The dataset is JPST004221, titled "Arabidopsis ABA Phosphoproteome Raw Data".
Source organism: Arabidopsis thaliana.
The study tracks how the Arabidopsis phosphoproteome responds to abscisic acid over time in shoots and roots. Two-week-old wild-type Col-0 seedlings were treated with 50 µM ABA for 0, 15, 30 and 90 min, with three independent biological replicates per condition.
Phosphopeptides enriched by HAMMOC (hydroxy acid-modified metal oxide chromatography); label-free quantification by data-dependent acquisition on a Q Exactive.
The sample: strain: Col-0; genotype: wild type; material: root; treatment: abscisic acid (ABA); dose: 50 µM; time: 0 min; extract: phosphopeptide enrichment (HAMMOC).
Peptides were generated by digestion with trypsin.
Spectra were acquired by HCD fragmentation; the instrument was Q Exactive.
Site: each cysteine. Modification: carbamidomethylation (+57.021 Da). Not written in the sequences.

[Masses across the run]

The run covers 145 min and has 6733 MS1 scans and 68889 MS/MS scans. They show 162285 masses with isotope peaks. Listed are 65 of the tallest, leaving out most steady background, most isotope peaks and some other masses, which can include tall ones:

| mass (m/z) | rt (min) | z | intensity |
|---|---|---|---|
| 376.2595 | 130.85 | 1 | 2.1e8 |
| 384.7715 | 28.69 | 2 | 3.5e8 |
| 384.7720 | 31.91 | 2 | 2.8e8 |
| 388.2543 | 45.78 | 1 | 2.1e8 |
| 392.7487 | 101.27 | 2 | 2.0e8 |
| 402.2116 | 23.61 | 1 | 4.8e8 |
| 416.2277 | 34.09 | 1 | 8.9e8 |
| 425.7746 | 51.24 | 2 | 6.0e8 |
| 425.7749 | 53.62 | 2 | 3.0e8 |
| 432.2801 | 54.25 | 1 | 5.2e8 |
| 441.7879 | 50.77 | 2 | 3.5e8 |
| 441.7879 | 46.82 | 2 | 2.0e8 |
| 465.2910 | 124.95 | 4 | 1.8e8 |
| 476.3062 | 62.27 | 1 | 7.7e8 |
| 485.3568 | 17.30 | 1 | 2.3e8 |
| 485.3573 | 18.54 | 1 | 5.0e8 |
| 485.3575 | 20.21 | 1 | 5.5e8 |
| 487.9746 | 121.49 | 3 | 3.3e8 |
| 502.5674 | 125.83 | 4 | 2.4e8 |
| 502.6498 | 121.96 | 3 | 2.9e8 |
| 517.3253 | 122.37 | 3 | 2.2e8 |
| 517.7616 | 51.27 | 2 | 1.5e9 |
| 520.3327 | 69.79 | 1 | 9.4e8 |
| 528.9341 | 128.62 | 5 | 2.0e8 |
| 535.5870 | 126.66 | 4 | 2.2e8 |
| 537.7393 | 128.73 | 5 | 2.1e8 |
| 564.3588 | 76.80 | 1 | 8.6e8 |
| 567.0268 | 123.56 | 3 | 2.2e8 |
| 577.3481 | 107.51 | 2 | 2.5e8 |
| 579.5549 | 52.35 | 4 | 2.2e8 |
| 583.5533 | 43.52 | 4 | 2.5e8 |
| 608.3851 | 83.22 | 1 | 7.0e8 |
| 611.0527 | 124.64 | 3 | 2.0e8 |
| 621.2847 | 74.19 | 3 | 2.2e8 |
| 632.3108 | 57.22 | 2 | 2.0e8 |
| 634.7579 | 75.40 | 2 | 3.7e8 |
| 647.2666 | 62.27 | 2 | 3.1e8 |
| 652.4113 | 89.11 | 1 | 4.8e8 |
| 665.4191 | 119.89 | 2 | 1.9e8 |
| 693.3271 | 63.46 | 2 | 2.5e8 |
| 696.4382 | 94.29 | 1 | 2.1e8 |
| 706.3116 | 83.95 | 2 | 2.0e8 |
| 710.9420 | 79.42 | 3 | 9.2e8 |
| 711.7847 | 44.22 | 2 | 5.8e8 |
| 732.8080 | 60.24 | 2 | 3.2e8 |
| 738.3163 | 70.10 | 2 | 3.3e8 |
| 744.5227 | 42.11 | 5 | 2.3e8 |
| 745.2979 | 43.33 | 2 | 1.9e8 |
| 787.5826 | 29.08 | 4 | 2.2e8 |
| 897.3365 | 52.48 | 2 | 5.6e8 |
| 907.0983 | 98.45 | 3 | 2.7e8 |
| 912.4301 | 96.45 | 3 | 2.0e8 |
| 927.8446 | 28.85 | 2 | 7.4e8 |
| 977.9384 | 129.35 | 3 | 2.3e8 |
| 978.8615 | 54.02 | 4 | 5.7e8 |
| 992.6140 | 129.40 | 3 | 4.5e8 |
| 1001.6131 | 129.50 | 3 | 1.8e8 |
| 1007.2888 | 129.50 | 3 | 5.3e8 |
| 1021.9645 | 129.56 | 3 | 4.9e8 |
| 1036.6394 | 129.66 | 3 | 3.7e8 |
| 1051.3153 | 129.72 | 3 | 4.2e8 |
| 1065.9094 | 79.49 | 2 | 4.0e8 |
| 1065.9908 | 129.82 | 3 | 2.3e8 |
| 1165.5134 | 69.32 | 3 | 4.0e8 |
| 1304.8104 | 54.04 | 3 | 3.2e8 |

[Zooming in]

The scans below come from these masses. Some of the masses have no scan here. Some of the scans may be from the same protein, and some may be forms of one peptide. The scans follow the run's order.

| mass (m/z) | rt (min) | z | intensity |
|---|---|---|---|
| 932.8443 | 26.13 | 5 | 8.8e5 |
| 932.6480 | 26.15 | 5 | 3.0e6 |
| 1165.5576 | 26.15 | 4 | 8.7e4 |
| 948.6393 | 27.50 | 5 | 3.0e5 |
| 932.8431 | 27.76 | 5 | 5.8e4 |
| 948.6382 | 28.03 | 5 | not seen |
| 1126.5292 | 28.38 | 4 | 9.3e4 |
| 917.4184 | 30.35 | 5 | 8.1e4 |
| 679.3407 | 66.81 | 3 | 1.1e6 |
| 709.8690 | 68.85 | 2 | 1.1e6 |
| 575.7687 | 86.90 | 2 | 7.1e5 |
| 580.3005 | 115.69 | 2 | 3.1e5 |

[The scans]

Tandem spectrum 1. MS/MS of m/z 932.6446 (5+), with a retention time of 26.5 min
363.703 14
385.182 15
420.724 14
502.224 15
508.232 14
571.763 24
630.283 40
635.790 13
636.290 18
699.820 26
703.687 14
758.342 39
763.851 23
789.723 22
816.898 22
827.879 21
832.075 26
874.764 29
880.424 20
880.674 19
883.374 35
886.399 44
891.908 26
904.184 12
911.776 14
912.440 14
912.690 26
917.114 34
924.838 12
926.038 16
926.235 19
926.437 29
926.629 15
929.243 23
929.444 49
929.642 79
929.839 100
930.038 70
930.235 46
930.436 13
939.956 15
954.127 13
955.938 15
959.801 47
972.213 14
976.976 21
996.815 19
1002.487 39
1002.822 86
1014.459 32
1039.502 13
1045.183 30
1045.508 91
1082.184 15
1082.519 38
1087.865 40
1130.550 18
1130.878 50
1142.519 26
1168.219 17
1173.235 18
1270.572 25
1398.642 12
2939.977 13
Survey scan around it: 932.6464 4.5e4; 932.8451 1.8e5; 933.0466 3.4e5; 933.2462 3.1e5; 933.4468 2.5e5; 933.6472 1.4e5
Annotation: y6^2 = 363.703, y7^2 = 420.724, y19^2 = 976.976, y20^3 = 703.687, y25^3 = 917.114, y26^3 = 959.801, y27^3 = 1002.487, y28^3 = 1045.183, y29^3 = 1087.865, y30^3 = 1130.550, y31^3 = 1173.235, b4 = 502.224, b5 = 630.283, b6 = 758.342, b7 = 886.399, b8 = 1014.459, b9 = 1142.519, b9^2 = 571.763, b10 = 1270.572, b10^2 = 635.790, b11 = 1398.642, b11^2 = 699.820, b12^2 = 763.851, b13^2 = 827.879, b14^2 = 891.908, b15^2 = 955.938, p-NH3^5 = 929.243, int. QQQ = 385.182, b10^2 13C = 636.290, p-NH3^5 13C = 929.444, p-NH3^5 13C2 = 929.642, p-NH3^5 13C3 = 929.839, y27^3 13C = 1002.822, y30^3 13C = 1130.878
Interpretation: RSEEQQQQQQQQQQQQQQQQRPPPSSTSSSVADNNRPPSR
How sure: good

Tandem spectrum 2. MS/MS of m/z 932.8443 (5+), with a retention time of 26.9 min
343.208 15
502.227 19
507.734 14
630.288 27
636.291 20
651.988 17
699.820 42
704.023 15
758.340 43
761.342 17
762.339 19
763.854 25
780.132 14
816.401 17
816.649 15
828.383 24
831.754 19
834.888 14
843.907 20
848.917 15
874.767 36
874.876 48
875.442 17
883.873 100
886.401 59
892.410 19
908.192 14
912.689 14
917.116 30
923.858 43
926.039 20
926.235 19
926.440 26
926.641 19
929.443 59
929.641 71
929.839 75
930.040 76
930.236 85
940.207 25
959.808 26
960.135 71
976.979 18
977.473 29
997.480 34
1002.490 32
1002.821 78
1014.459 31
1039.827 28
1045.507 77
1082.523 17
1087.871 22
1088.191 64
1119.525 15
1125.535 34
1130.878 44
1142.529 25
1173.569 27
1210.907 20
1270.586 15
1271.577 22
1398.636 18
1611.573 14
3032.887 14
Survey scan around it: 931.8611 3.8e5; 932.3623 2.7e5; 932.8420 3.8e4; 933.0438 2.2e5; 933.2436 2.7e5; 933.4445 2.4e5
Annotation: y19^2 = 976.979, y23^3 = 831.754, y25^3 = 917.116, y26^3 = 959.808, y27^3 = 1002.490, y29^3 = 1087.871, b4 = 502.227, b5 = 630.288, b6 = 758.340, b7 = 886.401, b8 = 1014.459, b8^2 = 507.734, b9 = 1142.529, b10 = 1270.586, b11 = 1398.636, b11^2 = 699.820, b12^2 = 763.854, y26^3 13C = 960.135, y19^2 13C = 977.473, y27^3 13C = 1002.821
Interpretation: RSEEQQQQQQQQQQQQQQQQRPPPSSTSSSVADNNRPPSR isolated at M+1
How sure: speculative
Close rivals: RSEEQQQQQQQQQQQQQQQQRPPPSSTSSSVADNN[Deamidated]RPPSR [speculative]; RSEEQQQQQQQQQQQQQQQQRPPPSSTSSSVADN[Deamidated]NRPPSR [speculative]; RSEEQQQQQQQQQ[Deamidated]QQQQQQQRPPPSSTSSSVADNNRPPSR [speculative]

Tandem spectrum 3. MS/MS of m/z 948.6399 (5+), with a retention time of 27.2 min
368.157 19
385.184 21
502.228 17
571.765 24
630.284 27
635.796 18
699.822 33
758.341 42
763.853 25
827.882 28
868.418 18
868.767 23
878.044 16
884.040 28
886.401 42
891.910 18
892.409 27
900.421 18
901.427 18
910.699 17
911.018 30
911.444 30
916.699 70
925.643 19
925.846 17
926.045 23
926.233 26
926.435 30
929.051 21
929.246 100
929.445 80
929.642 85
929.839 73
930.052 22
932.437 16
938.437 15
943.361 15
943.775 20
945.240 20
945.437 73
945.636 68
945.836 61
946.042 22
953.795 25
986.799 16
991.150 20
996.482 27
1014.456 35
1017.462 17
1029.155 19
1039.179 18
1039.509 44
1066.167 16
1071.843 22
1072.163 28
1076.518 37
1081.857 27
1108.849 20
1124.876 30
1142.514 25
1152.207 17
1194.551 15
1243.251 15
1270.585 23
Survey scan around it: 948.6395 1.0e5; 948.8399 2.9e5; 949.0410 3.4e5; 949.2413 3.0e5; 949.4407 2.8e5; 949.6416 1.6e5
Annotation: y25^3 = 943.775, y27^3 = 1029.155, y28^3 = 1071.843, b4 = 502.228, b5 = 630.284, b6 = 758.341, b7 = 886.401, b8 = 1014.456, b9 = 1142.514, b9^2 = 571.765, b10 = 1270.585, b10^2 = 635.796, b11^2 = 699.822, b12^2 = 763.853, b13^2 = 827.882, b14^2 = 891.910, y8-NH3 = 938.437, p-H3PO4^5 = 929.051, p-NH3^5 = 945.240, int. QQQ = 385.184, b14^2 13C = 892.409, p-H3PO4^5 13C = 929.246, p-H3PO4^5 13C2 = 929.445, p-H3PO4^5 13C3 = 929.642, p-NH3^5 13C = 945.437, p-NH3^5 13C2 = 945.636, p-NH3^5 13C3 = 945.836
Interpretation: RSEEQQQQQQQQQQQQQQQQRPPPS[Phospho]STSSSVADNNRPPSR
How sure: speculative
Close rivals: RSEEQQQQQQQQQQQQQQQQRPPPSS[Phospho]TSSSVADNNRPPSR [speculative]; RSEEQQQQQQQQQQQQQQQQRPPPSSTSSSVADNNRPPS[Phospho]R [speculative]; RSEEQQQQQQQQQQQQQQQQRPPPSSTS[Phospho]SSVADNNRPPSR [speculative]

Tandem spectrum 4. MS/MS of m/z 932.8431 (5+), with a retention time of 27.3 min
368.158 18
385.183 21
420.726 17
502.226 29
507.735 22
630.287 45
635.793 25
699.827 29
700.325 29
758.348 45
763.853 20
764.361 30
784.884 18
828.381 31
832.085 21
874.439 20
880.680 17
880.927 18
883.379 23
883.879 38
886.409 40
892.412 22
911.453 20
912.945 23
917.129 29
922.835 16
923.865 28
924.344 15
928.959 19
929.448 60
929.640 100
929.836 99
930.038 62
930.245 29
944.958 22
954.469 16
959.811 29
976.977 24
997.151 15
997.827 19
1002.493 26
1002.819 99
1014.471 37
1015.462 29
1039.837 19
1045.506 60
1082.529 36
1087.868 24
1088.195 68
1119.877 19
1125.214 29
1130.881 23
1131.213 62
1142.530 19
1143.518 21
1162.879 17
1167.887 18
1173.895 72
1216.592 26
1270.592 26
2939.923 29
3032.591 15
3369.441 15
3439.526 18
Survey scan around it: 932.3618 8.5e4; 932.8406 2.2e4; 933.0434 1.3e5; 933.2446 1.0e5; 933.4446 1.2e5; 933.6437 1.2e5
Annotation: y7^2 = 420.726, y19^2 = 976.977, y24^3 = 874.439, y25^3 = 917.129, y26^3 = 959.811, y27^3 = 1002.493, y28^3 = 1045.506, y29^3 = 1088.195, y30^3 = 1130.881, b4 = 502.226, b5 = 630.287, b6 = 758.348, b7 = 886.409, b8 = 1014.471, b8^2 = 507.735, b9 = 1142.530, b10 = 1270.592, b10^2 = 635.793, b11^2 = 699.827, b12^2 = 763.853, b13^2 = 828.381, b14^2 = 892.412, b14-NH3^2 = 883.879, p-NH3^5 = 929.448, int. QQQ = 385.183, b11^2 13C = 700.325, b12^2 13C = 764.361, y30^3 13C = 1131.213
Interpretation: RSEEQQQQQQQQQ[Deamidated]QQQQQQQRPPPSSTSSSVADNNRPPSR
How sure: speculative
Close rivals: RSEEQQQQQQQQQQQQQQQQRPPPSSTSSSVADNNRPPSR isolated at M+1 [speculative]; RSEEQQQQQQQQ[Deamidated]QQQQQQQQRPPPSSTSSSVADNNRPPSR [speculative]; RSEEQQQQQQQQQQ[Deamidated]QQQQQQRPPPSSTSSSVADNNRPPSR [speculative]

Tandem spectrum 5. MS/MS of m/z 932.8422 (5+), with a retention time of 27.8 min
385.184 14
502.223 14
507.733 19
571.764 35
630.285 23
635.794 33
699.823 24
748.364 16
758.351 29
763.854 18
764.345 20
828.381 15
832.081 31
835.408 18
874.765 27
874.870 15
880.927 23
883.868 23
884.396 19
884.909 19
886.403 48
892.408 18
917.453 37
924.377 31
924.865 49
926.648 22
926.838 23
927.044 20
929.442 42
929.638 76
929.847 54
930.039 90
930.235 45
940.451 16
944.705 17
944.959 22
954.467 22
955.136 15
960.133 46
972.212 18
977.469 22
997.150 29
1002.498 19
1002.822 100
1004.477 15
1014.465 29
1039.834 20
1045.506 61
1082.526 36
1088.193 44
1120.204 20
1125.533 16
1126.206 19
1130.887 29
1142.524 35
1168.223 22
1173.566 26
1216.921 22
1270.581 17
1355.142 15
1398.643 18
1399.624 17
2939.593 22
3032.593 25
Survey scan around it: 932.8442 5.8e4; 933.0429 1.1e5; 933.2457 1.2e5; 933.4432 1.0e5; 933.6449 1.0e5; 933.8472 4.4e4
Annotation: y19^2 = 977.469, y23^3 = 832.081, y24^3 = 874.765, y25^3 = 917.453, y26^3 = 960.133, y27^3 = 1002.822, y28^3 = 1045.506, y29^3 = 1088.193, y30^3 = 1130.887, y31^3 = 1173.566, b4 = 502.223, b5 = 630.285, b6 = 758.351, b7 = 886.403, b8 = 1014.465, b8^2 = 507.733, b9 = 1142.524, b9^2 = 571.764, b10 = 1270.581, b10^2 = 635.794, b11 = 1398.643, b11^2 = 699.823, b12^2 = 763.854, p-NH3^5 = 929.442, int. QQQ = 385.184, p-NH3^5 13C = 929.638, p-NH3^5 13C2 = 929.847
Interpretation: RSEEQQQQQQQQQQQQQQQQRPPPSSTSSSVADNN[Deamidated]RPPSR
How sure: tentative
Close rivals: RSEEQQQQQQQQQQQQQQQQRPPPSSTSSSVADN[Deamidated]NRPPSR [speculative]

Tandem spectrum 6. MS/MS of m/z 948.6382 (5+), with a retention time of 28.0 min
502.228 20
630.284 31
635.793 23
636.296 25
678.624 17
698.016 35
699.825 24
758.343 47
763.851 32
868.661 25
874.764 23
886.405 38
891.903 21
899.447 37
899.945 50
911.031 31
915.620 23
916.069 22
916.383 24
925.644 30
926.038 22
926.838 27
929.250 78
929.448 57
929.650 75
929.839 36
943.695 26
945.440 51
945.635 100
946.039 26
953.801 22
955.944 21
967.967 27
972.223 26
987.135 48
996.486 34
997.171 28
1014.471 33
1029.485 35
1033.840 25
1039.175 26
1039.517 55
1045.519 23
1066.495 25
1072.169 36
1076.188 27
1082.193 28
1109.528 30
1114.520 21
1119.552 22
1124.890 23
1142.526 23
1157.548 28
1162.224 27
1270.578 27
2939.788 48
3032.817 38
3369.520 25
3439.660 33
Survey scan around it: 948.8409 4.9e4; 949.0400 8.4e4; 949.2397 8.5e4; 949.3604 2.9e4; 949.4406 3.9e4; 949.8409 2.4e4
Annotation: y29^3 = 1114.520, b4 = 502.228, b5 = 630.284, b6 = 758.343, b7 = 886.405, b8 = 1014.471, b9 = 1142.526, b10 = 1270.578, b10^2 = 635.793, b11^2 = 699.825, b12^2 = 763.851, b14^2 = 891.903, b15^2 = 955.944, y19-H3PO4^2 = 967.967, b10^2 13C = 636.296
Interpretation: RSEEQQQQQQQQQQQQQQQQRPPPSSTSSSVADNNRPPS[Phospho]R
How sure: speculative
Close rivals: RSEEQQQQQQQQQQQQQQQQRPPPS[Phospho]STSSSVADNNRPPSR [speculative]; RSEEQQQQQQQQQQQQQQQQRPPPSS[Phospho]TSSSVADNNRPPSR [speculative]; RSEEQQQQQQQQQQQQQQQQRPPPSSTS[Phospho]SSVADNNRPPSR [speculative]

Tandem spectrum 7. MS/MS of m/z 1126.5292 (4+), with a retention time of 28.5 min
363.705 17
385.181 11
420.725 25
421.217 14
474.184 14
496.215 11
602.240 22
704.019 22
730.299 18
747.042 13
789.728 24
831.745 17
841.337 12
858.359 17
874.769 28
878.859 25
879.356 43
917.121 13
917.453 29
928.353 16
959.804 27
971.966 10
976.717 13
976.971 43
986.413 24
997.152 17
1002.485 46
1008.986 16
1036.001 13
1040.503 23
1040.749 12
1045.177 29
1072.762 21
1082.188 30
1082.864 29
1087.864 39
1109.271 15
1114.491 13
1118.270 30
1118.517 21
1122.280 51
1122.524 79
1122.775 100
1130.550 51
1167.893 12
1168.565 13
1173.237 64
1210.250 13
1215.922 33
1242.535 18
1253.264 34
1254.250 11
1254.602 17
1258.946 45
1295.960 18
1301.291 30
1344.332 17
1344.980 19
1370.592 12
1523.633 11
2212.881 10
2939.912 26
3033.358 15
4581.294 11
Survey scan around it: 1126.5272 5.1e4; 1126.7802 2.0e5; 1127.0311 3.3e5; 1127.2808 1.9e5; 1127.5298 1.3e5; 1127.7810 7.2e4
Compared with scan 1, the neutral mass is about 156.10 Da lighter. Shared peaks include that scan's y19^2, y25^3, y26^3, y27^3, y28^3, y29^3, y30^3 and y31^3. Shifted by that mass: scan 1's b5 to 474.184 (b4 here), b6 to 602.240 (b5 here), b7 to 730.299 (b6 here), b8 to 858.359 (b7 here), b9 to 986.413 (b8 here).
Annotation: y6^2 = 363.705, y7^2 = 420.725, y19^2 = 976.971, y23^3 = 831.745, y25^3 = 917.121, y26^3 = 959.804, y27^3 = 1002.485, y28^3 = 1045.177, y29^3 = 1087.864, y30^3 = 1130.550, y31^3 = 1173.237, y32^3 = 1215.922, y34^3 = 1301.291, b4 = 474.184, b5 = 602.240, b6 = 730.299, b7 = 858.359, b8 = 986.413, b9 = 1114.491, b10 = 1242.535, b11 = 1370.592, b7-NH3 = 841.337, p-NH3^4 = 1122.280, int. QQQ = 385.181, y25^3 13C = 917.453, p-NH3^4 13C = 1122.524, p-NH3^4 13C2 = 1122.775
Interpretation: SEEQQQQQQQQQQQQQQQQRPPPSSTSSSVADNNRPPSR
How sure: good

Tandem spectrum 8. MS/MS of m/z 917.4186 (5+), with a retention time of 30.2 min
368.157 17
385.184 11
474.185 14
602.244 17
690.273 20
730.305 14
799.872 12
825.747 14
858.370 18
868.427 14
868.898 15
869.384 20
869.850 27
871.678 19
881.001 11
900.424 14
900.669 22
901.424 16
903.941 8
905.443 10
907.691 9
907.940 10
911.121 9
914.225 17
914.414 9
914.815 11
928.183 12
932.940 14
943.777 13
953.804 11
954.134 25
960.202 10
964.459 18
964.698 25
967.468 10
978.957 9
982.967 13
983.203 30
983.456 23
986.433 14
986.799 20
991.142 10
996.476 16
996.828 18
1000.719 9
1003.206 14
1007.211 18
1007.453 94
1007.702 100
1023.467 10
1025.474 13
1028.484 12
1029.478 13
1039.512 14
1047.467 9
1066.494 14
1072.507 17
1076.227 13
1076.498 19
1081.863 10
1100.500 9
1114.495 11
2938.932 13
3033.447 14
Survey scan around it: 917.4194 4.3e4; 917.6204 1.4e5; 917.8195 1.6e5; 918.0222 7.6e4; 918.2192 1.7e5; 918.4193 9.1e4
Annotation: y25^3 = 943.777, b4 = 474.185, b5 = 602.244, b6 = 730.305, b7 = 858.370, b8 = 986.433, b9 = 1114.495
Interpretation: SEEQQQQQQQQQQQQQQQQRPPPSSTSSSVADNNRPPS[Phospho]R
How sure: speculative
Close rivals: SEEQQQQQQQQQQQQQQQQRPPPS[Phospho]STSSSVADNNRPPSR [speculative]; SEEQQQQQQQQQQQQQQQQRPPPSS[Phospho]TSSSVADNNRPPSR [speculative]; SEEQQQQQQQQQQQQQQQQRPPPSSTS[Phospho]SSVADNNRPPSR [speculative]

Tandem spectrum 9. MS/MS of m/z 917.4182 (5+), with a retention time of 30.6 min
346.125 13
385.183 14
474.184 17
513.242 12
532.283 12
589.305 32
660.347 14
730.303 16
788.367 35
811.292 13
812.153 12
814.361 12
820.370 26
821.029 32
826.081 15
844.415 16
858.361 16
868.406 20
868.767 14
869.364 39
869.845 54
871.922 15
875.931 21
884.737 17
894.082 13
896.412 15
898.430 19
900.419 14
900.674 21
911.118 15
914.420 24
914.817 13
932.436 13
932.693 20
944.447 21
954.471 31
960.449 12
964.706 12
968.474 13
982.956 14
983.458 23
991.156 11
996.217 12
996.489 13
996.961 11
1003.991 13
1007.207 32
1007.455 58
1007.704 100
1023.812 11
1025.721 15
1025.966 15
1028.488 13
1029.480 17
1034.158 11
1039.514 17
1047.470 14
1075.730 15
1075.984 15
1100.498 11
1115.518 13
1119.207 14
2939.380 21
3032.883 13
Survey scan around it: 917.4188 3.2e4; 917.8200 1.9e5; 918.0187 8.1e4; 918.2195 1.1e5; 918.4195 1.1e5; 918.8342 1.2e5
Annotation: b3 = 346.125, b4 = 474.184, b6 = 730.303, b7 = 858.361, y6-H2O = 788.367, y26-H2O = 2939.380
Interpretation: SEEQQQQQQQQQQQQQQQQRPPPSSTSSSVADNNRPPS[Phospho]R
How sure: speculative
Close rivals: SEEQQQQQQQQQQQQQQQQRPPPS[Phospho]STSSSVADNNRPPSR [speculative]; SEEQQQQQQQQQQQQQQQQRPPPSS[Phospho]TSSSVADNNRPPSR [speculative]; SEEQQQQQQQQQQQQQQQQRPPPSSTS[Phospho]SSVADNNRPPSR [speculative]

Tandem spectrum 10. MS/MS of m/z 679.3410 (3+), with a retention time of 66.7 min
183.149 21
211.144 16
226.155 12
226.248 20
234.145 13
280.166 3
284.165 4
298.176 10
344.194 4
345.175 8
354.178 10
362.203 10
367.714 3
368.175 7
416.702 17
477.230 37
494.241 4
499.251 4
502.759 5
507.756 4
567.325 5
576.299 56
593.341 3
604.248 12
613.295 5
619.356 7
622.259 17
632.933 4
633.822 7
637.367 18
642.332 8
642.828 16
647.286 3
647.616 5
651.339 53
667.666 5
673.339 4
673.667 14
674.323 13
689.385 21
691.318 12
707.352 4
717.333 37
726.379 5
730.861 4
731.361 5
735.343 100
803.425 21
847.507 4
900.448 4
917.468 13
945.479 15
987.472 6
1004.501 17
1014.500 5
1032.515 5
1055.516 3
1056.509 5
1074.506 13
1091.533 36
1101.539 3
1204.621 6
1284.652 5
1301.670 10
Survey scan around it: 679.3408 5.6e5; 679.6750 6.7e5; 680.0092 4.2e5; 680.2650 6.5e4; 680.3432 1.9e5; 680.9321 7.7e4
Annotation: y2 = 234.145, y3 = 362.203, y4 = 477.230, y5 = 576.299, y6 = 689.385, y7 = 803.425, y8 = 917.468, y9 = 1004.501, y9^2 = 502.759, y10 = 1091.533, y11 = 1204.621, y12 = 1301.670, y12^2 = 651.339, b2 = 226.155, b5 = 622.259, b6 = 735.343, b6^2 = 368.175, b7^2 = 416.702, b8 = 945.479, b9 = 1032.515, b12^2 = 674.323, b13^2 = 730.861, y3-H2O = 344.194, y3-NH3 = 345.175, y8-NH3 = 900.448, y9-NH3 = 987.472, y9-NH3^2 = 494.241, y10-NH3 = 1074.506, y12-NH3 = 1284.652, y12-H2O^2 = 642.332, y12-NH3^2 = 642.828, b5-H2O = 604.248, b6-H3PO4 = 637.367, b6-H2O = 717.333, b7-H3PO4^2 = 367.714, b8-H3PO4 = 847.507, b9-H2O = 1014.500, b9-H2O^2 = 507.756, b10-H2O = 1101.539, a6 = 707.352, p-H2O^3 = 673.339, p-NH3^3 = 673.667, int. IP-CO = 183.149, int. IP = 211.144, int. PLS-H2O = 280.166, int. PLS = 298.176, int. PLSSN = 499.251, int. PLSSNN = 613.295, b13^2 13C = 731.361
Interpretation: KPS[Phospho]QTIPLSSNNLVDQSK
How sure: firm

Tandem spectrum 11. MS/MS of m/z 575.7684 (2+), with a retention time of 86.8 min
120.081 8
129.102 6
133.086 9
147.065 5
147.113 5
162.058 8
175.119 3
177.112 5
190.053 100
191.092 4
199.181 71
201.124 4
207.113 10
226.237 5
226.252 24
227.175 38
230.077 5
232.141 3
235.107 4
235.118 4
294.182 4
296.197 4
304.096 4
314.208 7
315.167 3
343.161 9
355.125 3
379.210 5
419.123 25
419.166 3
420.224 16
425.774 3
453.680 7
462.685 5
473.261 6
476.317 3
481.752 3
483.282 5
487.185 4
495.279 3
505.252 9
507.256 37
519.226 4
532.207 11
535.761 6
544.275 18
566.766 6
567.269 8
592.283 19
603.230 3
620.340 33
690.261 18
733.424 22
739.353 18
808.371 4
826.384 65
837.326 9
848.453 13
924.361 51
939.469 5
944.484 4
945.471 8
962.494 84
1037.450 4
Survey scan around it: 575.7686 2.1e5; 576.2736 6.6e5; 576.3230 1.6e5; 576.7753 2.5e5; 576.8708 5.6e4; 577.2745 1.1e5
Annotation: y1 = 175.119, y2 = 232.141, y3 = 379.210, y5 = 603.230, y6 = 690.261, y7 = 837.326, y7^2 = 419.166, y8 = 924.361, y8^2 = 462.685, y9 = 1037.450, y9^2 = 519.226, b2 = 227.175, b3 = 314.208, y5-H3PO4 = 505.252, y6-H3PO4 = 592.283, y7-H3PO4 = 739.353, y8-H3PO4 = 826.384, y8-H2O^2 = 453.680, y9-H3PO4 = 939.469, b3-H2O = 296.197, a2 = 199.181, p-H2O^2 = 566.766, int. LS = 201.124, int. SF-CO = 207.113, int. SF = 235.107, imm F = 120.081
Interpretation: LLSFSGS[Phospho]FGR
How sure: good

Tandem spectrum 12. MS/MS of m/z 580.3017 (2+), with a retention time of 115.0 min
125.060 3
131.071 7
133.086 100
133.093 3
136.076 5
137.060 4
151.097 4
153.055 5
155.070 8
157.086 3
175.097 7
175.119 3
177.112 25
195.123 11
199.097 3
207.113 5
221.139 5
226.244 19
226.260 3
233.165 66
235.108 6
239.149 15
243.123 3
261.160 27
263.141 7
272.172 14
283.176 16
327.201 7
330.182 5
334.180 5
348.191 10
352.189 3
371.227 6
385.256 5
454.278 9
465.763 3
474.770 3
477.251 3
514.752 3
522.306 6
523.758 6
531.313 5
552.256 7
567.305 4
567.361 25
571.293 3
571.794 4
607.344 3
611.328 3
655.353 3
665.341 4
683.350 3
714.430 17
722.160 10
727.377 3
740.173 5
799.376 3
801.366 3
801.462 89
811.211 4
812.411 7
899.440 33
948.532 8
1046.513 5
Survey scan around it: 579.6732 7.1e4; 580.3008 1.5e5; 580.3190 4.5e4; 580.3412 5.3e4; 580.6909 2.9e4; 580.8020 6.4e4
Annotation: y1 = 175.119, y2 = 272.172, y3 = 385.256, y4 = 552.256, y5 = 665.341, y6 = 812.411, y7 = 899.440, y8 = 1046.513, y8^2 = 523.758, b2 = 261.160, b3 = 348.191, y4-H3PO4 = 454.278, y5-H3PO4 = 567.361, y6-H3PO4 = 714.430, y7-H3PO4 = 801.462, y8-H3PO4 = 948.532, y8-H3PO4^2 = 474.770, y8-H2O^2 = 514.752, b3-H2O = 330.182, b4-H2O = 477.251, a2 = 233.165, p-H3PO4^2 = 531.313, p-H2O^2 = 571.293, p-NH3^2 = 571.794, int. FS-CO = 207.113, int. FS = 235.108
Interpretation: LFSFLS[Phospho]LPR
How sure: firm

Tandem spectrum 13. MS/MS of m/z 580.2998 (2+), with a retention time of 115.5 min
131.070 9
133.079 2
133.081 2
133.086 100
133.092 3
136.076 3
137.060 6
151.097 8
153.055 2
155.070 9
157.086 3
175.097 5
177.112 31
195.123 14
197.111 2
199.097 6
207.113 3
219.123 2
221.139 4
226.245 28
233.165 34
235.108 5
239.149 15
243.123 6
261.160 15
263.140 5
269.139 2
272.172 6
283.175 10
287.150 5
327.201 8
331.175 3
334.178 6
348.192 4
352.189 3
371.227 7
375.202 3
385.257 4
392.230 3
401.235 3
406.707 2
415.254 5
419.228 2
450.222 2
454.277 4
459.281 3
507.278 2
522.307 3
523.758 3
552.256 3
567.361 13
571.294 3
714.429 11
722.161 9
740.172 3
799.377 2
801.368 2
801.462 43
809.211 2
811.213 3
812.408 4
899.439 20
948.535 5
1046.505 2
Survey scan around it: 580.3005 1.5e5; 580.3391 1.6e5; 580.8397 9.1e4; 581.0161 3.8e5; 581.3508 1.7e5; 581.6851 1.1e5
Same precursor as scan 12 and at about the same time. The peaks in common include that scan's b3, y2, y3, y4, y6, y7, y8 and y8^2.
Annotation: y2 = 272.172, y3 = 385.257, y4 = 552.256, y6 = 812.408, y6^2 = 406.707, y7 = 899.439, y7^2 = 450.222, y8 = 1046.505, y8^2 = 523.758, b2 = 261.160, b3 = 348.192, y4-H3PO4 = 454.277, y5-H3PO4 = 567.361, y6-H3PO4 = 714.429, y7-H3PO4 = 801.462, y7-H3PO4^2 = 401.235, y8-H3PO4 = 948.535, a2 = 233.165, p-H2O^2 = 571.294
Interpretation: LFSFLS[Phospho]LPR
How sure: firm

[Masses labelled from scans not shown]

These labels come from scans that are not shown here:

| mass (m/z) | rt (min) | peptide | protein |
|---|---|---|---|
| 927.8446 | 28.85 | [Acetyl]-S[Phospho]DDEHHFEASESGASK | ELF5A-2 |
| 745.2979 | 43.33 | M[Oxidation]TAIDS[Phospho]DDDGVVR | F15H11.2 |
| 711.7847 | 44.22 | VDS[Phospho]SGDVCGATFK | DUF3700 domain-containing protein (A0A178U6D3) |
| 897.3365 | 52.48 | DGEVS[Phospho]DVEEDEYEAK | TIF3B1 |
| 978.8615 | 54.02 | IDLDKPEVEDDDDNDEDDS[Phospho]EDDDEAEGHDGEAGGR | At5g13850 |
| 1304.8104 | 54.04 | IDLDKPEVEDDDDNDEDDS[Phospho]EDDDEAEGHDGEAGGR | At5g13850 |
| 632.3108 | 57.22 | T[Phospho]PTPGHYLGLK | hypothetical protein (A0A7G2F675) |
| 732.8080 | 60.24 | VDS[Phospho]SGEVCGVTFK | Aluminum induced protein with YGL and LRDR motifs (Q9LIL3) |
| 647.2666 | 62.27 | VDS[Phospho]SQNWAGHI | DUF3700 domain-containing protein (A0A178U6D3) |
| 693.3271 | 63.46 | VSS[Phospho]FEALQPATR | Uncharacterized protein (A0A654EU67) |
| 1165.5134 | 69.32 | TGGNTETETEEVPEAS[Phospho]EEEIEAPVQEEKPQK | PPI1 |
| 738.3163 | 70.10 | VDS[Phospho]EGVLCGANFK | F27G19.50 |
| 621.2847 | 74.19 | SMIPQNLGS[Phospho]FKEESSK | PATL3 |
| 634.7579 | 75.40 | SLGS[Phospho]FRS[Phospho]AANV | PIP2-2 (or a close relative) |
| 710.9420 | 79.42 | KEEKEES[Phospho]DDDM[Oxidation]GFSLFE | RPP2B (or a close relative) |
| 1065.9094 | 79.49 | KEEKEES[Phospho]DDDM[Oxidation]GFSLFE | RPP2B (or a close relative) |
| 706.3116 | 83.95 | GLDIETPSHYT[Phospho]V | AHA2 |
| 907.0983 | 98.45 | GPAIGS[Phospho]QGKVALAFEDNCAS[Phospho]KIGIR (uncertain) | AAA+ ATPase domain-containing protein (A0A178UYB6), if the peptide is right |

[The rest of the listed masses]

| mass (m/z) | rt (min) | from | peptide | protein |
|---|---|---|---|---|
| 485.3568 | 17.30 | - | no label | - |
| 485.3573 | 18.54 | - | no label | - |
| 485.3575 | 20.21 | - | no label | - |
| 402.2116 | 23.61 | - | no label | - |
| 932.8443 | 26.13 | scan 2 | RSEEQQQQQQQQQQQQQQQQRPPPSSTSSSVADNNRPPSR isolated at M+1 (only a guess) | VAC14, if the peptide is right |
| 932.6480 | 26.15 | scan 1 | RSEEQQQQQQQQQQQQQQQQRPPPSSTSSSVADNNRPPSR | VAC14 |
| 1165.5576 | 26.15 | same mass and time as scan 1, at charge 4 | RSEEQQQQQQQQQQQQQQQQRPPPSSTSSSVADNNRPPSR | VAC14 |
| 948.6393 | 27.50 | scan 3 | RSEEQQQQQQQQQQQQQQQQRPPPS[Phospho]STSSSVADNNRPPSR (only a guess) | VAC14, if the peptide is right |
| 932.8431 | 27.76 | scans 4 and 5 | RSEEQQQQQQQQQQQQQQQQRPPPSSTSSSVADNN[Deamidated]RPPSR (site uncertain) | VAC14 |
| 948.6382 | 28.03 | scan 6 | RSEEQQQQQQQQQQQQQQQQRPPPSSTSSSVADNNRPPS[Phospho]R (only a guess) | VAC14, if the peptide is right |
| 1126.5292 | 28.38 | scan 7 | SEEQQQQQQQQQQQQQQQQRPPPSSTSSSVADNNRPPSR | VAC14 |
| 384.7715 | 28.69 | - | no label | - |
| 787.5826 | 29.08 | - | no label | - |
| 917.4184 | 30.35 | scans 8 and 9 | SEEQQQQQQQQQQQQQQQQRPPPSSTSSSVADNNRPPS[Phospho]R (only a guess) | VAC14, if the peptide is right |
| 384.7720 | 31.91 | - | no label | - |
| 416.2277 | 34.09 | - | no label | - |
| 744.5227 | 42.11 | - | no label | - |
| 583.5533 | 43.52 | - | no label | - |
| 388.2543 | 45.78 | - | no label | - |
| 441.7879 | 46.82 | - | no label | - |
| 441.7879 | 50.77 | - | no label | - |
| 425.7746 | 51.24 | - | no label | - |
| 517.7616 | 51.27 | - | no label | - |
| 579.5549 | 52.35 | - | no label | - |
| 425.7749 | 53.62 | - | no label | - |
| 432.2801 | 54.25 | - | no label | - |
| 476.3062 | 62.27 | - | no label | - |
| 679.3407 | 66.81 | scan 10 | KPS[Phospho]QTIPLSSNNLVDQSK | Phospholipase-like protein (PEARLI 4) family protein (A0A5S9XYT3) |
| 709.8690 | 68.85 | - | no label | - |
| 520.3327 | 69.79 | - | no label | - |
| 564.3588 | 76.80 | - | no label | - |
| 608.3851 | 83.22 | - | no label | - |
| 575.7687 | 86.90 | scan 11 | LLSFSGS[Phospho]FGR | Phospholipase-like protein (PEARLI 4) family protein (A0A5S9XYT3) |
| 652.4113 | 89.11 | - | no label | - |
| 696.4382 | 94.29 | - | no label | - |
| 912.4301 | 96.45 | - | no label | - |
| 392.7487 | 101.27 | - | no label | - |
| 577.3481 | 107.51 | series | probably an ethoxylated polymer, one of a series with steps of C2H4O | - |
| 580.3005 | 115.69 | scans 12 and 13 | LFSFLS[Phospho]LPR | Phospholipase-like protein (PEARLI 4) family protein (A0A5S9XYT3) |
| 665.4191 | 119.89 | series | probably an ethoxylated polymer, one of a series with steps of C2H4O | - |
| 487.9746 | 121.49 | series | probably an ethoxylated polymer, one of a series with steps of C2H4O | - |
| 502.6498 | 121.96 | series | probably an ethoxylated polymer, one of a series with steps of C2H4O | - |
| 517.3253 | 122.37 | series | probably an ethoxylated polymer, one of a series with steps of C2H4O | - |
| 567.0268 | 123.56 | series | probably an ethoxylated polymer, one of a series with steps of C2H4O | - |
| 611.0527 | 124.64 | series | probably an ethoxylated polymer, one of a series with steps of C2H4O | - |
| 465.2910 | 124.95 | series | probably an ethoxylated polymer, one of a series with steps of C2H4O | - |
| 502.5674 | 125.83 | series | probably an ethoxylated polymer, one of a series with steps of C2H4O | - |
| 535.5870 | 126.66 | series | probably an ethoxylated polymer, one of a series with steps of C2H4O | - |
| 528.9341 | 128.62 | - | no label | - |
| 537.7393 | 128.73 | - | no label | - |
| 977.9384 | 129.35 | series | probably an ethoxylated polymer, one of a series with steps of C2H4O | - |
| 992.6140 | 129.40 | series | probably an ethoxylated polymer, one of a series with steps of C2H4O | - |
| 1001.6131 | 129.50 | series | probably an ethoxylated polymer, one of a series with steps of C2H4O | - |
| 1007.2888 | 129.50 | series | probably an ethoxylated polymer, one of a series with steps of C2H4O | - |
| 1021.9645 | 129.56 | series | probably an ethoxylated polymer, one of a series with steps of C2H4O | - |
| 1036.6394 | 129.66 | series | probably an ethoxylated polymer, one of a series with steps of C2H4O | - |
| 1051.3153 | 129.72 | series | probably an ethoxylated polymer, one of a series with steps of C2H4O | - |
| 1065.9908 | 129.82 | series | probably an ethoxylated polymer, one of a series with steps of C2H4O | - |
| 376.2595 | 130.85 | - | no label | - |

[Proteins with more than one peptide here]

- Scans 1, 5 and 7: 2 peptides of Protein VAC14 homolog (VAC14, Q9ZU97). These scans cover residues 693-732 of its 743 residues. Scans 2, 3, 4, 6, 8 and 9 may belong here too.
- Scans 10, 11, 12 and 13: 3 peptides of Phospholipase-like protein (PEARLI 4) family protein (At4g35110, A0A5S9XYT3). These scans cover residues 60-69, 143-160 and 183-191 of its 401 residues.